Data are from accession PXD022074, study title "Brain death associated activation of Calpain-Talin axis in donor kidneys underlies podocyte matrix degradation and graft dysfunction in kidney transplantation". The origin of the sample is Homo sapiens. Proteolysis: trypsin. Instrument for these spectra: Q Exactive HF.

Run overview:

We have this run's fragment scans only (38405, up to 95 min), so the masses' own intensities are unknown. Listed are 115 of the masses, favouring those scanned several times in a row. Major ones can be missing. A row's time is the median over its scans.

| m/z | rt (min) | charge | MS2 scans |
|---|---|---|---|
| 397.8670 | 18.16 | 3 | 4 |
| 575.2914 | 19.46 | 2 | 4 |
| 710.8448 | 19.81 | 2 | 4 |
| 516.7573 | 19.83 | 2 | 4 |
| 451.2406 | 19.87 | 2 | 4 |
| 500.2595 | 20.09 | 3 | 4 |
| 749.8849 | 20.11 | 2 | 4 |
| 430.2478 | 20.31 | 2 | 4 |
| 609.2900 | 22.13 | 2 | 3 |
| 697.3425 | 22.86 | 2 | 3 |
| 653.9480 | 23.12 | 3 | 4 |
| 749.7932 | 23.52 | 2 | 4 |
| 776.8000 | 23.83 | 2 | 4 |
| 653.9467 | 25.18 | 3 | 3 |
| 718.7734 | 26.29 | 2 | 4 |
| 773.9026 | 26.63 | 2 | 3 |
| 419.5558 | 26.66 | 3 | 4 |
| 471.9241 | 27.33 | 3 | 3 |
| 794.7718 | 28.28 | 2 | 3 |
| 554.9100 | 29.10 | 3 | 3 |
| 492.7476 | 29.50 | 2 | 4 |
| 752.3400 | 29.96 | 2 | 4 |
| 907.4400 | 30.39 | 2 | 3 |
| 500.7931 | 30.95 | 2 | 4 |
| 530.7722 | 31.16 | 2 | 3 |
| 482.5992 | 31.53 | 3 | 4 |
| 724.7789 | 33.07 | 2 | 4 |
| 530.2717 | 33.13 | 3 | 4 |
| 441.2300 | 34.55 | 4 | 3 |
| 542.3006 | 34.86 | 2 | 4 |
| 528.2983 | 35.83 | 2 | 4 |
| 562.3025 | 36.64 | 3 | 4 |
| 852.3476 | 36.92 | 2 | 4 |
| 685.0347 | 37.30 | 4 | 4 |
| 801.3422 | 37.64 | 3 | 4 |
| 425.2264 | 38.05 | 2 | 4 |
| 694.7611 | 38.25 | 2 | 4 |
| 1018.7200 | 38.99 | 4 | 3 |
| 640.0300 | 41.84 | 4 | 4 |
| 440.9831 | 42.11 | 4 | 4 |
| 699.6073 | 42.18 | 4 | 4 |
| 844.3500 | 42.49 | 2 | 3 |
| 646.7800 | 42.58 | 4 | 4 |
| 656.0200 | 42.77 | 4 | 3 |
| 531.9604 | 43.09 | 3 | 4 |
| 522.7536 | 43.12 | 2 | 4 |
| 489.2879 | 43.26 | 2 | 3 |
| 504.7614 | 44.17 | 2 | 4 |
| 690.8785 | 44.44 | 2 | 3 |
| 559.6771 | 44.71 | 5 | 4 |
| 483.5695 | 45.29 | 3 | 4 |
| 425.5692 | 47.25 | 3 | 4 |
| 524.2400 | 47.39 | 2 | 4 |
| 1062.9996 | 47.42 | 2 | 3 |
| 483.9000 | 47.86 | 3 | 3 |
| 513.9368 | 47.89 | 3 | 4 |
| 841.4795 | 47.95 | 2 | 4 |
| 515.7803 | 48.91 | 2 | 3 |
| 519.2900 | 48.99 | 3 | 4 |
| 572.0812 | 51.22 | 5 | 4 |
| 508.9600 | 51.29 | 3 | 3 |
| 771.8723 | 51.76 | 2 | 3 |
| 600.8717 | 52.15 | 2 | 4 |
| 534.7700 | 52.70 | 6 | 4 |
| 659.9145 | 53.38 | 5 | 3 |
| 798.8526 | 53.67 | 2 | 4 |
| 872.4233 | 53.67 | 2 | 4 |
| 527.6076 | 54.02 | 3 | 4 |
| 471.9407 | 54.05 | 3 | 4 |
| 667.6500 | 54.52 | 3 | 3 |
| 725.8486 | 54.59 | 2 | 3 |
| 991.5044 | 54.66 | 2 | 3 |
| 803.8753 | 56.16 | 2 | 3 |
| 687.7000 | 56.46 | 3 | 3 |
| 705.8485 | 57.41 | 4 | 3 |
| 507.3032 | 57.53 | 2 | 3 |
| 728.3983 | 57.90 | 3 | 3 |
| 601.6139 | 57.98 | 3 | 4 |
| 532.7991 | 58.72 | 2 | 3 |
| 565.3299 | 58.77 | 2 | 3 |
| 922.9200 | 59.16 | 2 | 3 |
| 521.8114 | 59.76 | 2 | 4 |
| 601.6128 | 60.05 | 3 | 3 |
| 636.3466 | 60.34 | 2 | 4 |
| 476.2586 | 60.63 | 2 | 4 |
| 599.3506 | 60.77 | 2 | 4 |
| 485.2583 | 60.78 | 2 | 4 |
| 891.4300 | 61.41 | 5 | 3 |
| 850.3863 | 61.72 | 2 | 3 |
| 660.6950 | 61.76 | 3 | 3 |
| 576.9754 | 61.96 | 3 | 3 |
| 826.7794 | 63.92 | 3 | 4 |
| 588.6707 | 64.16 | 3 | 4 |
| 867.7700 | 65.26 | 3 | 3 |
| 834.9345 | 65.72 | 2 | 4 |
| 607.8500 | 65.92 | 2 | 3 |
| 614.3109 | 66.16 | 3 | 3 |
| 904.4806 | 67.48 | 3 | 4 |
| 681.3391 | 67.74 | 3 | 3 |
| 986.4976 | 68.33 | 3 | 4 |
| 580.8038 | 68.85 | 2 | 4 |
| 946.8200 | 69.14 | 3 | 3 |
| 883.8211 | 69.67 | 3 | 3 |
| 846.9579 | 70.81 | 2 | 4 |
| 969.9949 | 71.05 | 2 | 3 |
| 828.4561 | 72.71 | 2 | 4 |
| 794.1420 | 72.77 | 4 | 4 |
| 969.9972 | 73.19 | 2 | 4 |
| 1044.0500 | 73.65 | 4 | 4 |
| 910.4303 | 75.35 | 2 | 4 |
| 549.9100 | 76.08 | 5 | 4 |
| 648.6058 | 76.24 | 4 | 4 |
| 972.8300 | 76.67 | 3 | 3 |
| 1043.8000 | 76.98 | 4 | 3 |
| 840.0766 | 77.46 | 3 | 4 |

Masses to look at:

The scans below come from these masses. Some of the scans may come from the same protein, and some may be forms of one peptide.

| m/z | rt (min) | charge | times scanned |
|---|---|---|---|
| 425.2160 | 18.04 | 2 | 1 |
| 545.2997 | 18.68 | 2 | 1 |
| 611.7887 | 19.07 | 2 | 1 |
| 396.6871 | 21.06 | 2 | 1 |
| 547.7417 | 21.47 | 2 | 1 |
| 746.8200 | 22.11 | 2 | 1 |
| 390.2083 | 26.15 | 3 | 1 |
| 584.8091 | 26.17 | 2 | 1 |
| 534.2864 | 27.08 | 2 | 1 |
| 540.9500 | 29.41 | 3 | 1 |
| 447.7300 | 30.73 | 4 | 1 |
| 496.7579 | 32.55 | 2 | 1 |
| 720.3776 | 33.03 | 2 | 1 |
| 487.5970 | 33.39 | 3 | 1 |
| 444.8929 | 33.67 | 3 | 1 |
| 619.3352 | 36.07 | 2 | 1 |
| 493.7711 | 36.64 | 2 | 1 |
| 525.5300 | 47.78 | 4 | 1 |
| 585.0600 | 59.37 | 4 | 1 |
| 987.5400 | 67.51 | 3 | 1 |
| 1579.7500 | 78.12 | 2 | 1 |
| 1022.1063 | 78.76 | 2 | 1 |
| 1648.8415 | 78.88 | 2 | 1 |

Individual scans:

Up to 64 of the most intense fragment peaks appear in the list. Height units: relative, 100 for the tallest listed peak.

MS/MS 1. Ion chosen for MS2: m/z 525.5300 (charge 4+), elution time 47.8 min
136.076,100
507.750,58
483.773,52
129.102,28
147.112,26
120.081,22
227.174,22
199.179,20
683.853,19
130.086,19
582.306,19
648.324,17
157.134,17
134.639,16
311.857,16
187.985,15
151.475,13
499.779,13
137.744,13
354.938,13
Proposed sequence: LLVGAYDADVDIRDYSGKK isolated at M+1
Confidence: 0.90
Could also be: -
Assignments: 129.102 is y1-H2O, 130.086 is y1-NH3, 136.076 is imm(Y), 147.112 is y1, 199.179 is a2, 227.174 is b2, 483.773 is y8++, 582.306 is y10-NH3++, 648.324 is y11++, 683.853 is y12++

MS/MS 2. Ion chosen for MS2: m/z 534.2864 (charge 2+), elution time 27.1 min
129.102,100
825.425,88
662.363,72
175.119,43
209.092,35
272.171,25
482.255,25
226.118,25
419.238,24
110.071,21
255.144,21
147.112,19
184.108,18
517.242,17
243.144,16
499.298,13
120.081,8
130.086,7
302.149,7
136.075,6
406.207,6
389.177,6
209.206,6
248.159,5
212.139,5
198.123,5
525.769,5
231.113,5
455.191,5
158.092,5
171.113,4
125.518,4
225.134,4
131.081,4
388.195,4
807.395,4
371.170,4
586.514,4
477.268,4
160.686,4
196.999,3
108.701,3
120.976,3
Proposed sequence: NKYYQVPR
Confidence: 0.99
Could also be: -
Assignments: 136.075 is imm(Y), 158.092 is y1-NH3, 175.119 is y1, 225.134 is b2-H2O, 226.118 is b2-NH3, 243.144 is b2, 255.144 is y2-NH3, 272.171 is y2, 388.195 is b3-H2O, 406.207 is b3, 455.191 is int YYQ, 477.268 is y7++, 499.298 is y4, 525.769 is prec-NH3++, 662.363 is y5, 825.425 is y6

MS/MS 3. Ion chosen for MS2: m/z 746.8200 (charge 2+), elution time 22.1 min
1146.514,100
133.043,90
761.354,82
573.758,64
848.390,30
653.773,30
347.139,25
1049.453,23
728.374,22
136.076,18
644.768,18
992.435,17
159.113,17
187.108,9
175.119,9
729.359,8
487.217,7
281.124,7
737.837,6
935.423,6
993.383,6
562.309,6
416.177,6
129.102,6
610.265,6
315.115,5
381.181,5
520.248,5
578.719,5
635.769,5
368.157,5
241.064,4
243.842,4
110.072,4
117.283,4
Proposed sequence: SVC[+57.0215]PGGSSPGSSSGGGR
Confidence: 0.90
Could also be: -
Assignments: 133.043 is imm(C(cam)), 159.113 is a2, 175.119 is y1, 187.108 is b2, 347.139 is b3, 381.181 is y9++, 416.177 is y10-NH3++, 520.248 is y6, 573.758 is y14++, 644.768 is y15-H2O++, 653.773 is y15++, 761.354 is y9, 848.390 is y10, 935.423 is y11, 992.435 is y12, 1049.453 is y13, 1146.514 is y14

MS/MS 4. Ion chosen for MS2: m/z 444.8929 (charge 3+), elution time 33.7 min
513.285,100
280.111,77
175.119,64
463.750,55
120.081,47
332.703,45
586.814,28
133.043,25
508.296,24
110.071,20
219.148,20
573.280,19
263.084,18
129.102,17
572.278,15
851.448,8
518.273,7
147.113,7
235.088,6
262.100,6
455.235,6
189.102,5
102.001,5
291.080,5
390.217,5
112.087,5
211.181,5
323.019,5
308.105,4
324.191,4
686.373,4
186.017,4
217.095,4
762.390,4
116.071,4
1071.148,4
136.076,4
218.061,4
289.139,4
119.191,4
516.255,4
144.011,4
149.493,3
Proposed sequence: C[+57.0215]FVFDRPVHR
Confidence: 0.99
Could also be: -
Assignments: 110.071 is imm(H), 112.087 is imm(R-NH3), 120.081 is imm(F), 133.043 is a1, 175.119 is y1, 280.111 is a2, 308.105 is b2, 324.191 is y5-NH3++, 332.703 is y5++, 390.217 is y6++, 455.235 is y7-NH3++, 463.750 is y7++, 508.296 is y4, 513.285 is y8++, 516.255 is int FDRP, 518.273 is int VFDR, 586.814 is y9++, 762.390 is y6-NH3

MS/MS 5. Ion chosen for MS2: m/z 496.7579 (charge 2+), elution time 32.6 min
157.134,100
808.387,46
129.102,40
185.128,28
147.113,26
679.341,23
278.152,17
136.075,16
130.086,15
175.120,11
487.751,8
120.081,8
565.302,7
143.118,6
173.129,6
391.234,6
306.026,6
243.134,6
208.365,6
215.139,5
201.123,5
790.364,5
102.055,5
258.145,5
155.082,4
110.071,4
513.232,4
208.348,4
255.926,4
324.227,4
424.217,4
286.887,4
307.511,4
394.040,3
Proposed sequence: ALENSSLMK
Confidence: 0.99
Could also be: -
Assignments: 102.055 is imm(E), 129.102 is y1-H2O, 130.086 is y1-NH3, 147.113 is y1, 157.134 is a2, 173.129 is int SL-CO, 185.128 is b2, 201.123 is int SL, 215.139 is int LE-CO, 243.134 is int LE, 278.152 is y2, 391.234 is y3, 487.751 is prec-H2O++, 565.302 is y5, 679.341 is y6, 790.364 is y7-H2O, 808.387 is y7

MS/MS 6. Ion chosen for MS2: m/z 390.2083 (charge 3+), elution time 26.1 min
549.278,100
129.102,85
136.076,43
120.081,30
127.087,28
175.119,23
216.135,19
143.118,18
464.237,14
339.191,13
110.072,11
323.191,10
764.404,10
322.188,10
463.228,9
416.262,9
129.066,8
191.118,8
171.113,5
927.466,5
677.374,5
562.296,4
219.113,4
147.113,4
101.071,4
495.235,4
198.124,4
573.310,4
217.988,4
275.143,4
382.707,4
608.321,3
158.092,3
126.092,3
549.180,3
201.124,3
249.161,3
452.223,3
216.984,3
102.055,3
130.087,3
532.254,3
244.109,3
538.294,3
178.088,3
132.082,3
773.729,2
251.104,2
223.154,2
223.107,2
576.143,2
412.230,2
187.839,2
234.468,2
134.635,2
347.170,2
Proposed sequence: AGIYSKPGGYR
Confidence: 0.99
Could also be: -
Assignments: 101.071 is a2, 129.066 is b2, 136.076 is imm(Y), 143.118 is int GI-CO, 158.092 is y1-NH3, 171.113 is int GI, 175.119 is y1, 198.124 is int SK-H2O, 216.135 is int SK, 223.107 is int YS-CO, 251.104 is int YS, 275.143 is y5++, 339.191 is y6++, 382.707 is y7++, 452.223 is y4, 464.237 is y8++, 532.254 is y5-NH3, 549.278 is y5, 677.374 is y6, 764.404 is y7, 927.466 is y8

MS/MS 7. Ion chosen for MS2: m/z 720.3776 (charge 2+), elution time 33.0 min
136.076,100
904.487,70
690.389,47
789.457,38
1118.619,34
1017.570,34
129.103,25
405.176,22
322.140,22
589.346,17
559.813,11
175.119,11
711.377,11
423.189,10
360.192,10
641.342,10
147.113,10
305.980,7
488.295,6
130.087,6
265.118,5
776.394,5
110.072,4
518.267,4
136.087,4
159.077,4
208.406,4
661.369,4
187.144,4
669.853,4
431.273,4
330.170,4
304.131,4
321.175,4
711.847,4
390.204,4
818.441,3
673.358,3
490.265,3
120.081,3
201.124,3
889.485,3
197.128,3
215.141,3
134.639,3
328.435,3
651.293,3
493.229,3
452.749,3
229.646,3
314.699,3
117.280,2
Proposed sequence: TGYTLDVTTGQRK
Confidence: 0.99
Could also be: -
Assignments: 129.103 is y1-H2O, 130.087 is y1-NH3, 136.076 is imm(Y), 147.113 is y1, 159.077 is b2, 187.144 is int TL-CO, 197.128 is int TL-H2O, 201.124 is int VT, 215.141 is int TL, 265.118 is int YT, 304.131 is b3-H2O, 322.140 is b3, 405.176 is b4-H2O, 423.189 is b4, 431.273 is y3, 452.749 is y8++, 488.295 is y4, 493.229 is int YTLD, 518.267 is b5-H2O, 559.813 is y10++, 589.346 is y5, 641.342 is y11++, 651.293 is b6, 669.853 is y12++, 673.358 is y6-NH3, 690.389 is y6, 711.377 is prec-H2O++, 789.457 is y7, 904.487 is y8, 1017.570 is y9, 1118.619 is y10

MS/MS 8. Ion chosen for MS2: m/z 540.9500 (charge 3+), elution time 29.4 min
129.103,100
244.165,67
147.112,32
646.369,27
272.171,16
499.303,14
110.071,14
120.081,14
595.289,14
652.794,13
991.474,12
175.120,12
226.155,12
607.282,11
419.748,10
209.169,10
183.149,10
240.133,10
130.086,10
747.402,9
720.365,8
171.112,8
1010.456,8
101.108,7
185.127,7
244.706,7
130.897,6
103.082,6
Proposed sequence: KGTSQKDETFNLPR
Confidence: 0.90
Could also be: -
Assignments: 101.108 is a1, 120.081 is imm(F), 175.120 is y1, 272.171 is y2, 499.303 is y4, 646.369 is y5, 747.402 is y6, 991.474 is y8

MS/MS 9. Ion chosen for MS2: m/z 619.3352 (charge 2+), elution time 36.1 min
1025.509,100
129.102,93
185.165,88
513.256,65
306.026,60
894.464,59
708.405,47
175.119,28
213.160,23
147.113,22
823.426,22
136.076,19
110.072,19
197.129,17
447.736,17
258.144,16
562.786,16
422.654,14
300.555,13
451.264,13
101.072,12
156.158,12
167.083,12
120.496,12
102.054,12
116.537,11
Proposed sequence: LVMADKELYR
Confidence: 0.99
Could also be: -
Assignments: 102.054 is imm(E), 136.076 is imm(Y), 175.119 is y1, 185.165 is a2, 213.160 is b2, 258.144 is int KE, 447.736 is y7++, 451.264 is y3, 513.256 is y8++, 562.786 is y9++, 708.405 is y5, 823.426 is y6, 894.464 is y7, 1025.509 is y8

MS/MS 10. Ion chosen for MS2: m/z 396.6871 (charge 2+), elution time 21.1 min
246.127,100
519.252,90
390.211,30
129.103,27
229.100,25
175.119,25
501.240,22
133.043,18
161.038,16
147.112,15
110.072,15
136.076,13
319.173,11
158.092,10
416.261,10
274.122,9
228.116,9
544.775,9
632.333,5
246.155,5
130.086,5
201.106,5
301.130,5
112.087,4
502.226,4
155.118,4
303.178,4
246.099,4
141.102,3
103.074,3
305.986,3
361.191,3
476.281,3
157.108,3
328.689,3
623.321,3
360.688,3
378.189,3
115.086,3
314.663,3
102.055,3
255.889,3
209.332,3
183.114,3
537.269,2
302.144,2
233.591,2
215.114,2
Proposed sequence: C[+57.0215]IEASGR
Confidence: 0.99
Could also be: -
Assignments: 102.055 is imm(E), 112.087 is imm(R-NH3), 133.043 is a1, 157.108 is y1-H2O, 158.092 is y1-NH3, 175.119 is y1, 215.114 is y2-NH3, 246.127 is a2, 274.122 is b2, 302.144 is y3-NH3, 319.173 is y3, 390.211 is y4, 501.240 is y5-H2O, 502.226 is y5-NH3, 519.252 is y5, 632.333 is y6

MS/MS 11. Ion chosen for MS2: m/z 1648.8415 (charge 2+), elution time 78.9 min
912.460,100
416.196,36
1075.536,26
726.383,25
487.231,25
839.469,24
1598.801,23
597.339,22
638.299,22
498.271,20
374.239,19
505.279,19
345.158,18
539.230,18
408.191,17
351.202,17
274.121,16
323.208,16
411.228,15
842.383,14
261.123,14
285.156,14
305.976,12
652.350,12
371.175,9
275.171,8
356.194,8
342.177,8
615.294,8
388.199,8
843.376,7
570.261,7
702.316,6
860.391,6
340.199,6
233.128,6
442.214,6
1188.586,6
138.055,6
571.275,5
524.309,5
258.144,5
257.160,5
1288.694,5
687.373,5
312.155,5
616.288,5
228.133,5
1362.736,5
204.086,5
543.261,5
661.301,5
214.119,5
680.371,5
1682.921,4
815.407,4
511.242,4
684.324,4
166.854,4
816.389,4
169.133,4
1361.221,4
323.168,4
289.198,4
Proposed sequence: AAMAAAQSGTPGPVFVELPVDVLYPYFMVQK
Confidence: 0.99
Could also be: -
Assignments: 214.119 is int AAA, 228.133 is int VQ, 233.128 is int YP-CO, 257.160 is y2-H2O, 258.144 is y2-NH3, 261.123 is int YP, 274.121 is b3, 275.171 is y2, 312.155 is int PVD, 342.177 is int AAAQ, 345.158 is b4, 351.202 is int PGPV, 374.239 is y3, 388.199 is a5, 408.191 is int PYF, 416.196 is b5, 487.231 is b6, 498.271 is int PGPVF, 505.279 is y4, 524.309 is int PVDVL, 539.230 is int PYFM, 597.339 is int PGPVFV, 615.294 is b7, 638.299 is int PYFMV, 652.350 is y5, 684.324 is b8-H2O, 687.373 is int PVDVLY, 702.316 is b8, 815.407 is y6, 842.383 is b10-H2O, 843.376 is b10-NH3, 860.391 is b10, 912.460 is y7, 1075.536 is y8, 1598.801 is y13

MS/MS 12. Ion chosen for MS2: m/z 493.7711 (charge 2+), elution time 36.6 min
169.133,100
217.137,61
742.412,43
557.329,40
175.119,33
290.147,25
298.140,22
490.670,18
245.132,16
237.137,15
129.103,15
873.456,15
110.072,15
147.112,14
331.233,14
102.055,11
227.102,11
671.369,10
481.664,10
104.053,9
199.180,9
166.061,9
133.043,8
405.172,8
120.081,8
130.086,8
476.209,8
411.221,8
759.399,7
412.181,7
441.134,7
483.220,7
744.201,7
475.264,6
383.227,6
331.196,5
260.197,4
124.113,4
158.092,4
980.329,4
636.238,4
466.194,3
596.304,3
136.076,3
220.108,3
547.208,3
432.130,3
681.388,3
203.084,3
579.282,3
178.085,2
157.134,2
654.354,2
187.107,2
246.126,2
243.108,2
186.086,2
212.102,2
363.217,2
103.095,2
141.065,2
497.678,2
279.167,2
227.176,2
Proposed sequence: LMANPEALK
Confidence: 0.99
Could also be: -
Assignments: 102.055 is imm(E), 104.053 is imm(M), 129.103 is y1-H2O, 130.086 is y1-NH3, 147.112 is y1, 217.137 is a2, 245.132 is b2, 260.197 is y2, 279.167 is y5++, 298.140 is int PEA, 331.233 is y3, 411.221 is int PEAL, 412.181 is int ANPE, 557.329 is y5, 654.354 is y6-NH3, 671.369 is y6, 742.412 is y7, 873.456 is y8

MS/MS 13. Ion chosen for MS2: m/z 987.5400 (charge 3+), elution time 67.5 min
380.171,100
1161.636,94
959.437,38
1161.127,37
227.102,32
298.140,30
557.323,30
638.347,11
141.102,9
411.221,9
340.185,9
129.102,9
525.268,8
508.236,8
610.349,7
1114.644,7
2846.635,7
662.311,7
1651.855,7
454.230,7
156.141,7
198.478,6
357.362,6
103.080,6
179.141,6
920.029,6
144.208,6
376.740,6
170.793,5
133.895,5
Proposed sequence: APEINLPGPMSLIDNTKGQLVVNPEALK isolated at M+2
Confidence: 0.55
Could also be: -
Assignments: 129.102 is y1-H2O, 141.102 is a2, 298.140 is b3, 340.185 is int PEI, 411.221 is b4, 454.230 is int PEIN, 508.236 is b5-NH3, 525.268 is b5, 557.323 is y5, 610.349 is a6, 638.347 is b6, 1161.127 is y22++, 1161.636 is y22++ 13C

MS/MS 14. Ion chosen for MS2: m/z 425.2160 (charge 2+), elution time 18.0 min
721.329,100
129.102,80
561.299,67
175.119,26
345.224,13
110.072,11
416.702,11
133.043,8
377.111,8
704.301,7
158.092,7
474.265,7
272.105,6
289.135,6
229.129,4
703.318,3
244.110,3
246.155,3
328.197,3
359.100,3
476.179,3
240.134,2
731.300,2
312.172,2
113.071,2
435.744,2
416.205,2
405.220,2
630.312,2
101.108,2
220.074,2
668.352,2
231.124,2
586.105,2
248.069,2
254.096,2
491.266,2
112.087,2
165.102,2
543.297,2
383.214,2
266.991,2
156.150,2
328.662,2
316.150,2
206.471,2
Proposed sequence: KC[+57.0215]SEVAR
Confidence: 0.99
Could also be: -
Assignments: 101.108 is a1, 112.087 is imm(R-NH3), 133.043 is imm(C(cam)), 158.092 is y1-NH3, 175.119 is y1, 220.074 is int C[+57.0215]S-CO, 229.129 is y2-NH3, 246.155 is y2, 248.069 is int C[+57.0215]S, 272.105 is b2-NH3, 289.135 is b2, 316.150 is int SEV, 328.197 is y3-NH3, 345.224 is y3, 359.100 is int C[+57.0215]SE-H2O, 377.111 is int C[+57.0215]SE, 416.702 is prec-NH3++, 474.265 is y4, 476.179 is int C[+57.0215]SEV, 561.299 is y5, 703.318 is y6-H2O, 704.301 is y6-NH3, 721.329 is y6

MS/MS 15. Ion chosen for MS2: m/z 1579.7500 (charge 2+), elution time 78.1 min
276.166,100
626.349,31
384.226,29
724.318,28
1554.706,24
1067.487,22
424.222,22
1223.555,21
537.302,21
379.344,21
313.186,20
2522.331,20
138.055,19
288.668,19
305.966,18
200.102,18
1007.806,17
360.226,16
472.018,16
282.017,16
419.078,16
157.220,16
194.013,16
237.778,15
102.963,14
Proposed sequence: EIAQLAVSWQATAYASEDGVLTEAMMDTR isolated at M+1
Confidence: 0.60
Could also be: -
Assignments: 200.102 is int AQ, 276.166 is y2, 313.186 is int IAQ, 384.226 is int AQLA, 424.222 is b4-H2O, 537.302 is b5-H2O, 626.349 is b6, 724.318 is y6, 1067.487 is y9, 1223.555 is y11, 1554.706 is y14

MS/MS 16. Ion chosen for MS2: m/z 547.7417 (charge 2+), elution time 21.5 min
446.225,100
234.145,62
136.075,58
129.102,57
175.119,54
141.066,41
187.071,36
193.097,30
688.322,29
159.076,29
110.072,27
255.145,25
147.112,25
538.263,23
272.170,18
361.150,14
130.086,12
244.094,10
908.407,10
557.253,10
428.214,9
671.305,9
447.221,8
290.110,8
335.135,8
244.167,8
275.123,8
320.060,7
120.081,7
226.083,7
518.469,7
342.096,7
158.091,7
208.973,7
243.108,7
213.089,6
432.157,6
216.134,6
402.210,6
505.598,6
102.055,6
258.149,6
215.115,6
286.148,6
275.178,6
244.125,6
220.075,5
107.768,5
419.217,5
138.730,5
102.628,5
Proposed sequence: ADGYNQPDSK
Confidence: 0.99
Could also be: -
Assignments: 129.102 is y1-H2O, 130.086 is y1-NH3, 136.075 is imm(Y), 147.112 is y1, 159.076 is a2, 187.071 is b2, 213.089 is int PD, 215.115 is int NQ-CO, 216.134 is y2-H2O, 226.083 is b3-H2O, 234.145 is y2, 243.108 is int NQ, 244.094 is b3, 335.135 is int GYN, 428.214 is y4-H2O, 446.225 is y4, 557.253 is y5-NH3, 671.305 is y6-NH3, 688.322 is y6, 908.407 is y8

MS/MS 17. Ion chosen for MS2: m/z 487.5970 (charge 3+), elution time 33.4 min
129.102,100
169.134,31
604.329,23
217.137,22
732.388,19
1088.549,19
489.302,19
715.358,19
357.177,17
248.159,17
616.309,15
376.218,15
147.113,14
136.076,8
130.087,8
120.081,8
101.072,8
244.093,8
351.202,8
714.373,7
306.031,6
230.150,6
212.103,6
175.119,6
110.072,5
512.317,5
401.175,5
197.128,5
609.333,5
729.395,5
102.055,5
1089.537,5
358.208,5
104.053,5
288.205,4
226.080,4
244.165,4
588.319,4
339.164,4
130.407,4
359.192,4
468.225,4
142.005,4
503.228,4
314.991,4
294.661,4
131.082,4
Proposed sequence: IMKNEIQDLQTK
Confidence: 0.99
Could also be: -
Assignments: 101.072 is imm(Q), 102.055 is imm(E), 104.053 is imm(M), 129.102 is y1-H2O, 130.087 is y1-NH3, 147.113 is y1, 217.137 is a2, 226.080 is int NE-H2O, 230.150 is y2-H2O, 244.093 is int NE, 248.159 is y2, 339.164 is int NEI-H2O, 357.177 is int NEI, 358.208 is y3-H2O, 359.192 is y3-NH3, 376.218 is y3, 489.302 is y4, 503.228 is int MKNE, 588.319 is a5, 604.329 is y5, 616.309 is b5, 714.373 is y6-H2O, 715.358 is y6-NH3, 729.395 is b6, 732.388 is y6, 1088.549 is y9

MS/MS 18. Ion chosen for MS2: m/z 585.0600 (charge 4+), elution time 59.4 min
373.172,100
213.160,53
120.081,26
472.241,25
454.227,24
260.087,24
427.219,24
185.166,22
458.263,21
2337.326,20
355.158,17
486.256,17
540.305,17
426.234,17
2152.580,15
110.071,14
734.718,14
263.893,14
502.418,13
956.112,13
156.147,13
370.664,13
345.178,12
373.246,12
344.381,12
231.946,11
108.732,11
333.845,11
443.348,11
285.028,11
Proposed sequence: none found

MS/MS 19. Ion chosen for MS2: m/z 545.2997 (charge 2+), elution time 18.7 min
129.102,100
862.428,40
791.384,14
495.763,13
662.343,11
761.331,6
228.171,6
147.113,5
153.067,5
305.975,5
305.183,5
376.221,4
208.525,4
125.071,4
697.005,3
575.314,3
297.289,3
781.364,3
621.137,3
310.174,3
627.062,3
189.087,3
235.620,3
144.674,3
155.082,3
Proposed sequence: VKAESAQASAK
Confidence: 0.99
Could also be: -
Assignments: 129.102 is y1-H2O, 147.113 is y1, 228.171 is b2, 305.183 is y3, 376.221 is y4, 495.763 is y10++, 575.314 is y6, 662.343 is y7, 791.384 is y8, 862.428 is y9

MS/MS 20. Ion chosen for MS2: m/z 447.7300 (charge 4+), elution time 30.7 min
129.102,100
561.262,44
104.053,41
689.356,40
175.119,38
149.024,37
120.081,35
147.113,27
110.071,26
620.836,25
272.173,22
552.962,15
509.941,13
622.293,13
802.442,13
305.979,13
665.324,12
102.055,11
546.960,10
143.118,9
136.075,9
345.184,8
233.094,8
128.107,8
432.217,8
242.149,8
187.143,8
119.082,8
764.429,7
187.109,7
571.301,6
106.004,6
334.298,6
Proposed sequence: MENDRVQLLKEQER
Confidence: 0.90
Could also be: -
Assignments: 102.055 is imm(E), 104.053 is imm(M), 175.119 is y1, 233.094 is a2, 345.184 is y5++, 432.217 is y3, 509.941 is y12+++, 552.962 is y13+++, 561.262 is y4, 689.356 is y5, 764.429 is y12++, 802.442 is y6

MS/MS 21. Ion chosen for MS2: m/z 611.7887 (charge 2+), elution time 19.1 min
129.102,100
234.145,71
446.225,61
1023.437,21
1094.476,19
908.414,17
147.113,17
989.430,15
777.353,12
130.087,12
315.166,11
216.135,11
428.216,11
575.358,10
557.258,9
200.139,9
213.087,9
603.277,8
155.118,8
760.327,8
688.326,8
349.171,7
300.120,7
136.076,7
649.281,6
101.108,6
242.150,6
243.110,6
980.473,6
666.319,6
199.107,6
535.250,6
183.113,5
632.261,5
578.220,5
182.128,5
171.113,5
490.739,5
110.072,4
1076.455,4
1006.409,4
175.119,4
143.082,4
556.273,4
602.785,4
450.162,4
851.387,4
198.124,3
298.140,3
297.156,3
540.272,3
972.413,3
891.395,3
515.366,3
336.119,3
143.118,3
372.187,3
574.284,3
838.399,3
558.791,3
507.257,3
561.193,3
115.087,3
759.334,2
Against scan 16, the neutral mass is about 128.09 Da heavier. The peaks in common include that scan's y1, y2, y4, y6 and y8. Shifted by that mass: that scan's b2 to 315.166 (b3 here), b3 to 372.187 (b4 here).
Proposed sequence: KADGYNQPDSK
Confidence: 0.99
Could also be: -
Assignments: 101.108 is a1, 129.102 is y1-H2O, 130.087 is y1-NH3, 136.076 is imm(Y), 147.113 is y1, 182.128 is b2-H2O, 183.113 is b2-NH3, 200.139 is b2, 213.087 is int PD, 216.135 is y2-H2O, 234.145 is y2, 243.110 is int NQ, 297.156 is b3-H2O, 298.140 is b3-NH3, 300.120 is int PDS, 315.166 is b3, 336.119 is int DGY, 349.171 is y3, 372.187 is b4, 428.216 is y4-H2O, 446.225 is y4, 450.162 is int DGYN, 507.257 is a5, 535.250 is b5, 556.273 is y5-H2O, 557.258 is y5-NH3, 574.284 is y5, 602.785 is prec-H2O++, 603.277 is prec-NH3++, 632.261 is b6-NH3, 688.326 is y6, 760.327 is b7-NH3, 777.353 is b7, 851.387 is y7, 908.414 is y8, 972.413 is b9-NH3, 989.430 is b9, 1006.409 is y9-NH3, 1023.437 is y9, 1076.455 is b10, 1094.476 is y10

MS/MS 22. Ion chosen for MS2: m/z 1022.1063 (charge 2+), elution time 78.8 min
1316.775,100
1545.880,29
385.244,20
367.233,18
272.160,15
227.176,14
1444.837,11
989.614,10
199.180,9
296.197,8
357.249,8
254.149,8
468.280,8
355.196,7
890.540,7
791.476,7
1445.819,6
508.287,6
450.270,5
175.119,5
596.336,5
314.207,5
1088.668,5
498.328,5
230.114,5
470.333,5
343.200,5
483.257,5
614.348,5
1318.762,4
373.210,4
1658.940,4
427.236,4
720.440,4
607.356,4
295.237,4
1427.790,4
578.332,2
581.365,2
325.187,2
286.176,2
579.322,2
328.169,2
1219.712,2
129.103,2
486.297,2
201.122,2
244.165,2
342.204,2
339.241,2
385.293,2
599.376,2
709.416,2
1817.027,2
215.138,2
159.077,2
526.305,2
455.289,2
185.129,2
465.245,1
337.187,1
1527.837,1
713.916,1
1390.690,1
Proposed sequence: ILSAITQPMVVVAIVGLYR
Confidence: 0.99
Could also be: -
Assignments: 159.077 is int SA, 175.119 is y1, 185.129 is int AI, 199.180 is a2, 201.122 is int LS, 215.138 is int IT, 227.176 is b2, 230.114 is int TQ, 254.149 is int LSA-H2O, 272.160 is int LSA, 286.176 is int AIT, 296.197 is b3-H2O, 314.207 is b3, 325.187 is int ITQ-H2O, 328.169 is int PMV, 343.200 is int ITQ, 357.249 is a4, 367.233 is b4-H2O, 373.210 is int SAIT, 385.244 is b4, 427.236 is int PMVV, 470.333 is a5, 498.328 is b5, 508.287 is y4, 526.305 is int PMVVV, 581.365 is b6-H2O, 599.376 is b6, 607.356 is y5, 720.440 is y6, 791.476 is y7, 890.540 is y8, 989.614 is y9, 1219.712 is y11, 1316.775 is y12, 1444.837 is y13, 1545.880 is y14, 1817.027 is y17

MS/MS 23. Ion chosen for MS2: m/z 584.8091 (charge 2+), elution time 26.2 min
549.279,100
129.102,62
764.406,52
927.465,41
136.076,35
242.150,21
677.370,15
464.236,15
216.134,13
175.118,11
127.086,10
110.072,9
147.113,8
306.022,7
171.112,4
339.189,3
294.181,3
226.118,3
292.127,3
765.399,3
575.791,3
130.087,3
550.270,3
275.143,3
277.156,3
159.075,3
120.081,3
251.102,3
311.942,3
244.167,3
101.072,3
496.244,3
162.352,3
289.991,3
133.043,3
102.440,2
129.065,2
Same neutral mass as scan 6, at another charge and at about the same time. Recurring here: that scan's y1, y5, y5++, y6, y6++, y7, y8 and y8++.
Proposed sequence: AGIYSKPGGYR
Confidence: 0.99
Could also be: -
Assignments: 101.072 is a2, 129.065 is b2, 136.076 is imm(Y), 171.112 is int GI, 175.118 is y1, 216.134 is int SK, 242.150 is b3, 251.102 is int YS, 275.143 is y5++, 277.156 is int IY, 339.189 is y6++, 464.236 is y8++, 549.279 is y5, 677.370 is y6, 764.406 is y7, 927.465 is y8

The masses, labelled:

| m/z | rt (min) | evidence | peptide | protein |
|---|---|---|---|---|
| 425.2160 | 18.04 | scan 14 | KC[+57.0215]SEVAR | ATAD3A (or a close relative) |
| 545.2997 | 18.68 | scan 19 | VKAESAQASAK | GBP1 (or a close relative) |
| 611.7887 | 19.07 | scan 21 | KADGYNQPDSK | SYNCRIP (or a close relative) |
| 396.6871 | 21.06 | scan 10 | C[+57.0215]IEASGR | PRODH |
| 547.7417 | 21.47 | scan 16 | ADGYNQPDSK | SYNCRIP (or a close relative) |
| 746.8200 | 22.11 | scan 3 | SVC[+57.0215]PGGSSPGSSSGGGR | SOWAHC |
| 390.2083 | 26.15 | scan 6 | AGIYSKPGGYR | GBP1 |
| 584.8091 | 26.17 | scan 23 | AGIYSKPGGYR | GBP1 |
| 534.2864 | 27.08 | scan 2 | NKYYQVPR | GBP2 |
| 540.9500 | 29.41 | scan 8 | KGTSQKDETFNLPR | GBP1 |
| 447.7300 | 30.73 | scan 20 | MENDRVQLLKEQER | GBP1 |
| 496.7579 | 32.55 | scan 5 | ALENSSLMK | PRODH |
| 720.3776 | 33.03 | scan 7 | TGYTLDVTTGQRK | SYNCRIP (or a close relative) |
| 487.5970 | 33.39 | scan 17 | IMKNEIQDLQTK | GBP1 |
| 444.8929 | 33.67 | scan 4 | C[+57.0215]FVFDRPVHR | GBP1 |
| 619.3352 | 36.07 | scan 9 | LVMADKELYR | NELFB |
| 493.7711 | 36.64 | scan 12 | LMANPEALK | GBP1 |
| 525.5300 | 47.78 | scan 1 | LLVGAYDADVDIRDYSGKK isolated at M+1 | SOWAHC |
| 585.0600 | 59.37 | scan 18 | unknown | - |
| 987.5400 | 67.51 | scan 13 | APEINLPGPMSLIDNTKGQLVVNPEALK isolated at M+2 (uncertain) | GBP2, if the peptide is right |
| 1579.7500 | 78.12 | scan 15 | EIAQLAVSWQATAYASEDGVLTEAMMDTR isolated at M+1 (uncertain) | ATAD3A, if the peptide is right |
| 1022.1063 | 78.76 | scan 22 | ILSAITQPMVVVAIVGLYR | GBP1 |
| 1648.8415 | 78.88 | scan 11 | AAMAAAQSGTPGPVFVELPVDVLYPYFMVQK | ILVBL |

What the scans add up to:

- Scans 1 and 3: 2 peptides of Ankyrin repeat domain-containing protein SOWAHC (SOWAHC, Q53LP3). These scans cover residues 219-235 and 359-377 of its 525 residues.
- Scans 4, 6, 8, 12, 17, 19, 20, 22 and 23: 8 peptides of Guanylate-binding protein 1 (GBP1, P32455). These scans cover residues 21-48, 210-223, 235-244, 424-434, 494-504, 535-548 and 571-582 of its 592 residues. 1 of the peptides could also come from a close relative.
- Scans 5 and 10: 2 peptides of Proline dehydrogenase 1, mitochondrial (PRODH, O43272). These scans cover residues 218-224 and 565-573 of its 600 residues.
- Scans 7, 16 and 21: 3 peptides of Heterogeneous nuclear ribonucleoprotein Q (SYNCRIP, O60506). These scans cover residues 131-143 and 566-576 of its 623 residues. Each could also come from a close relative.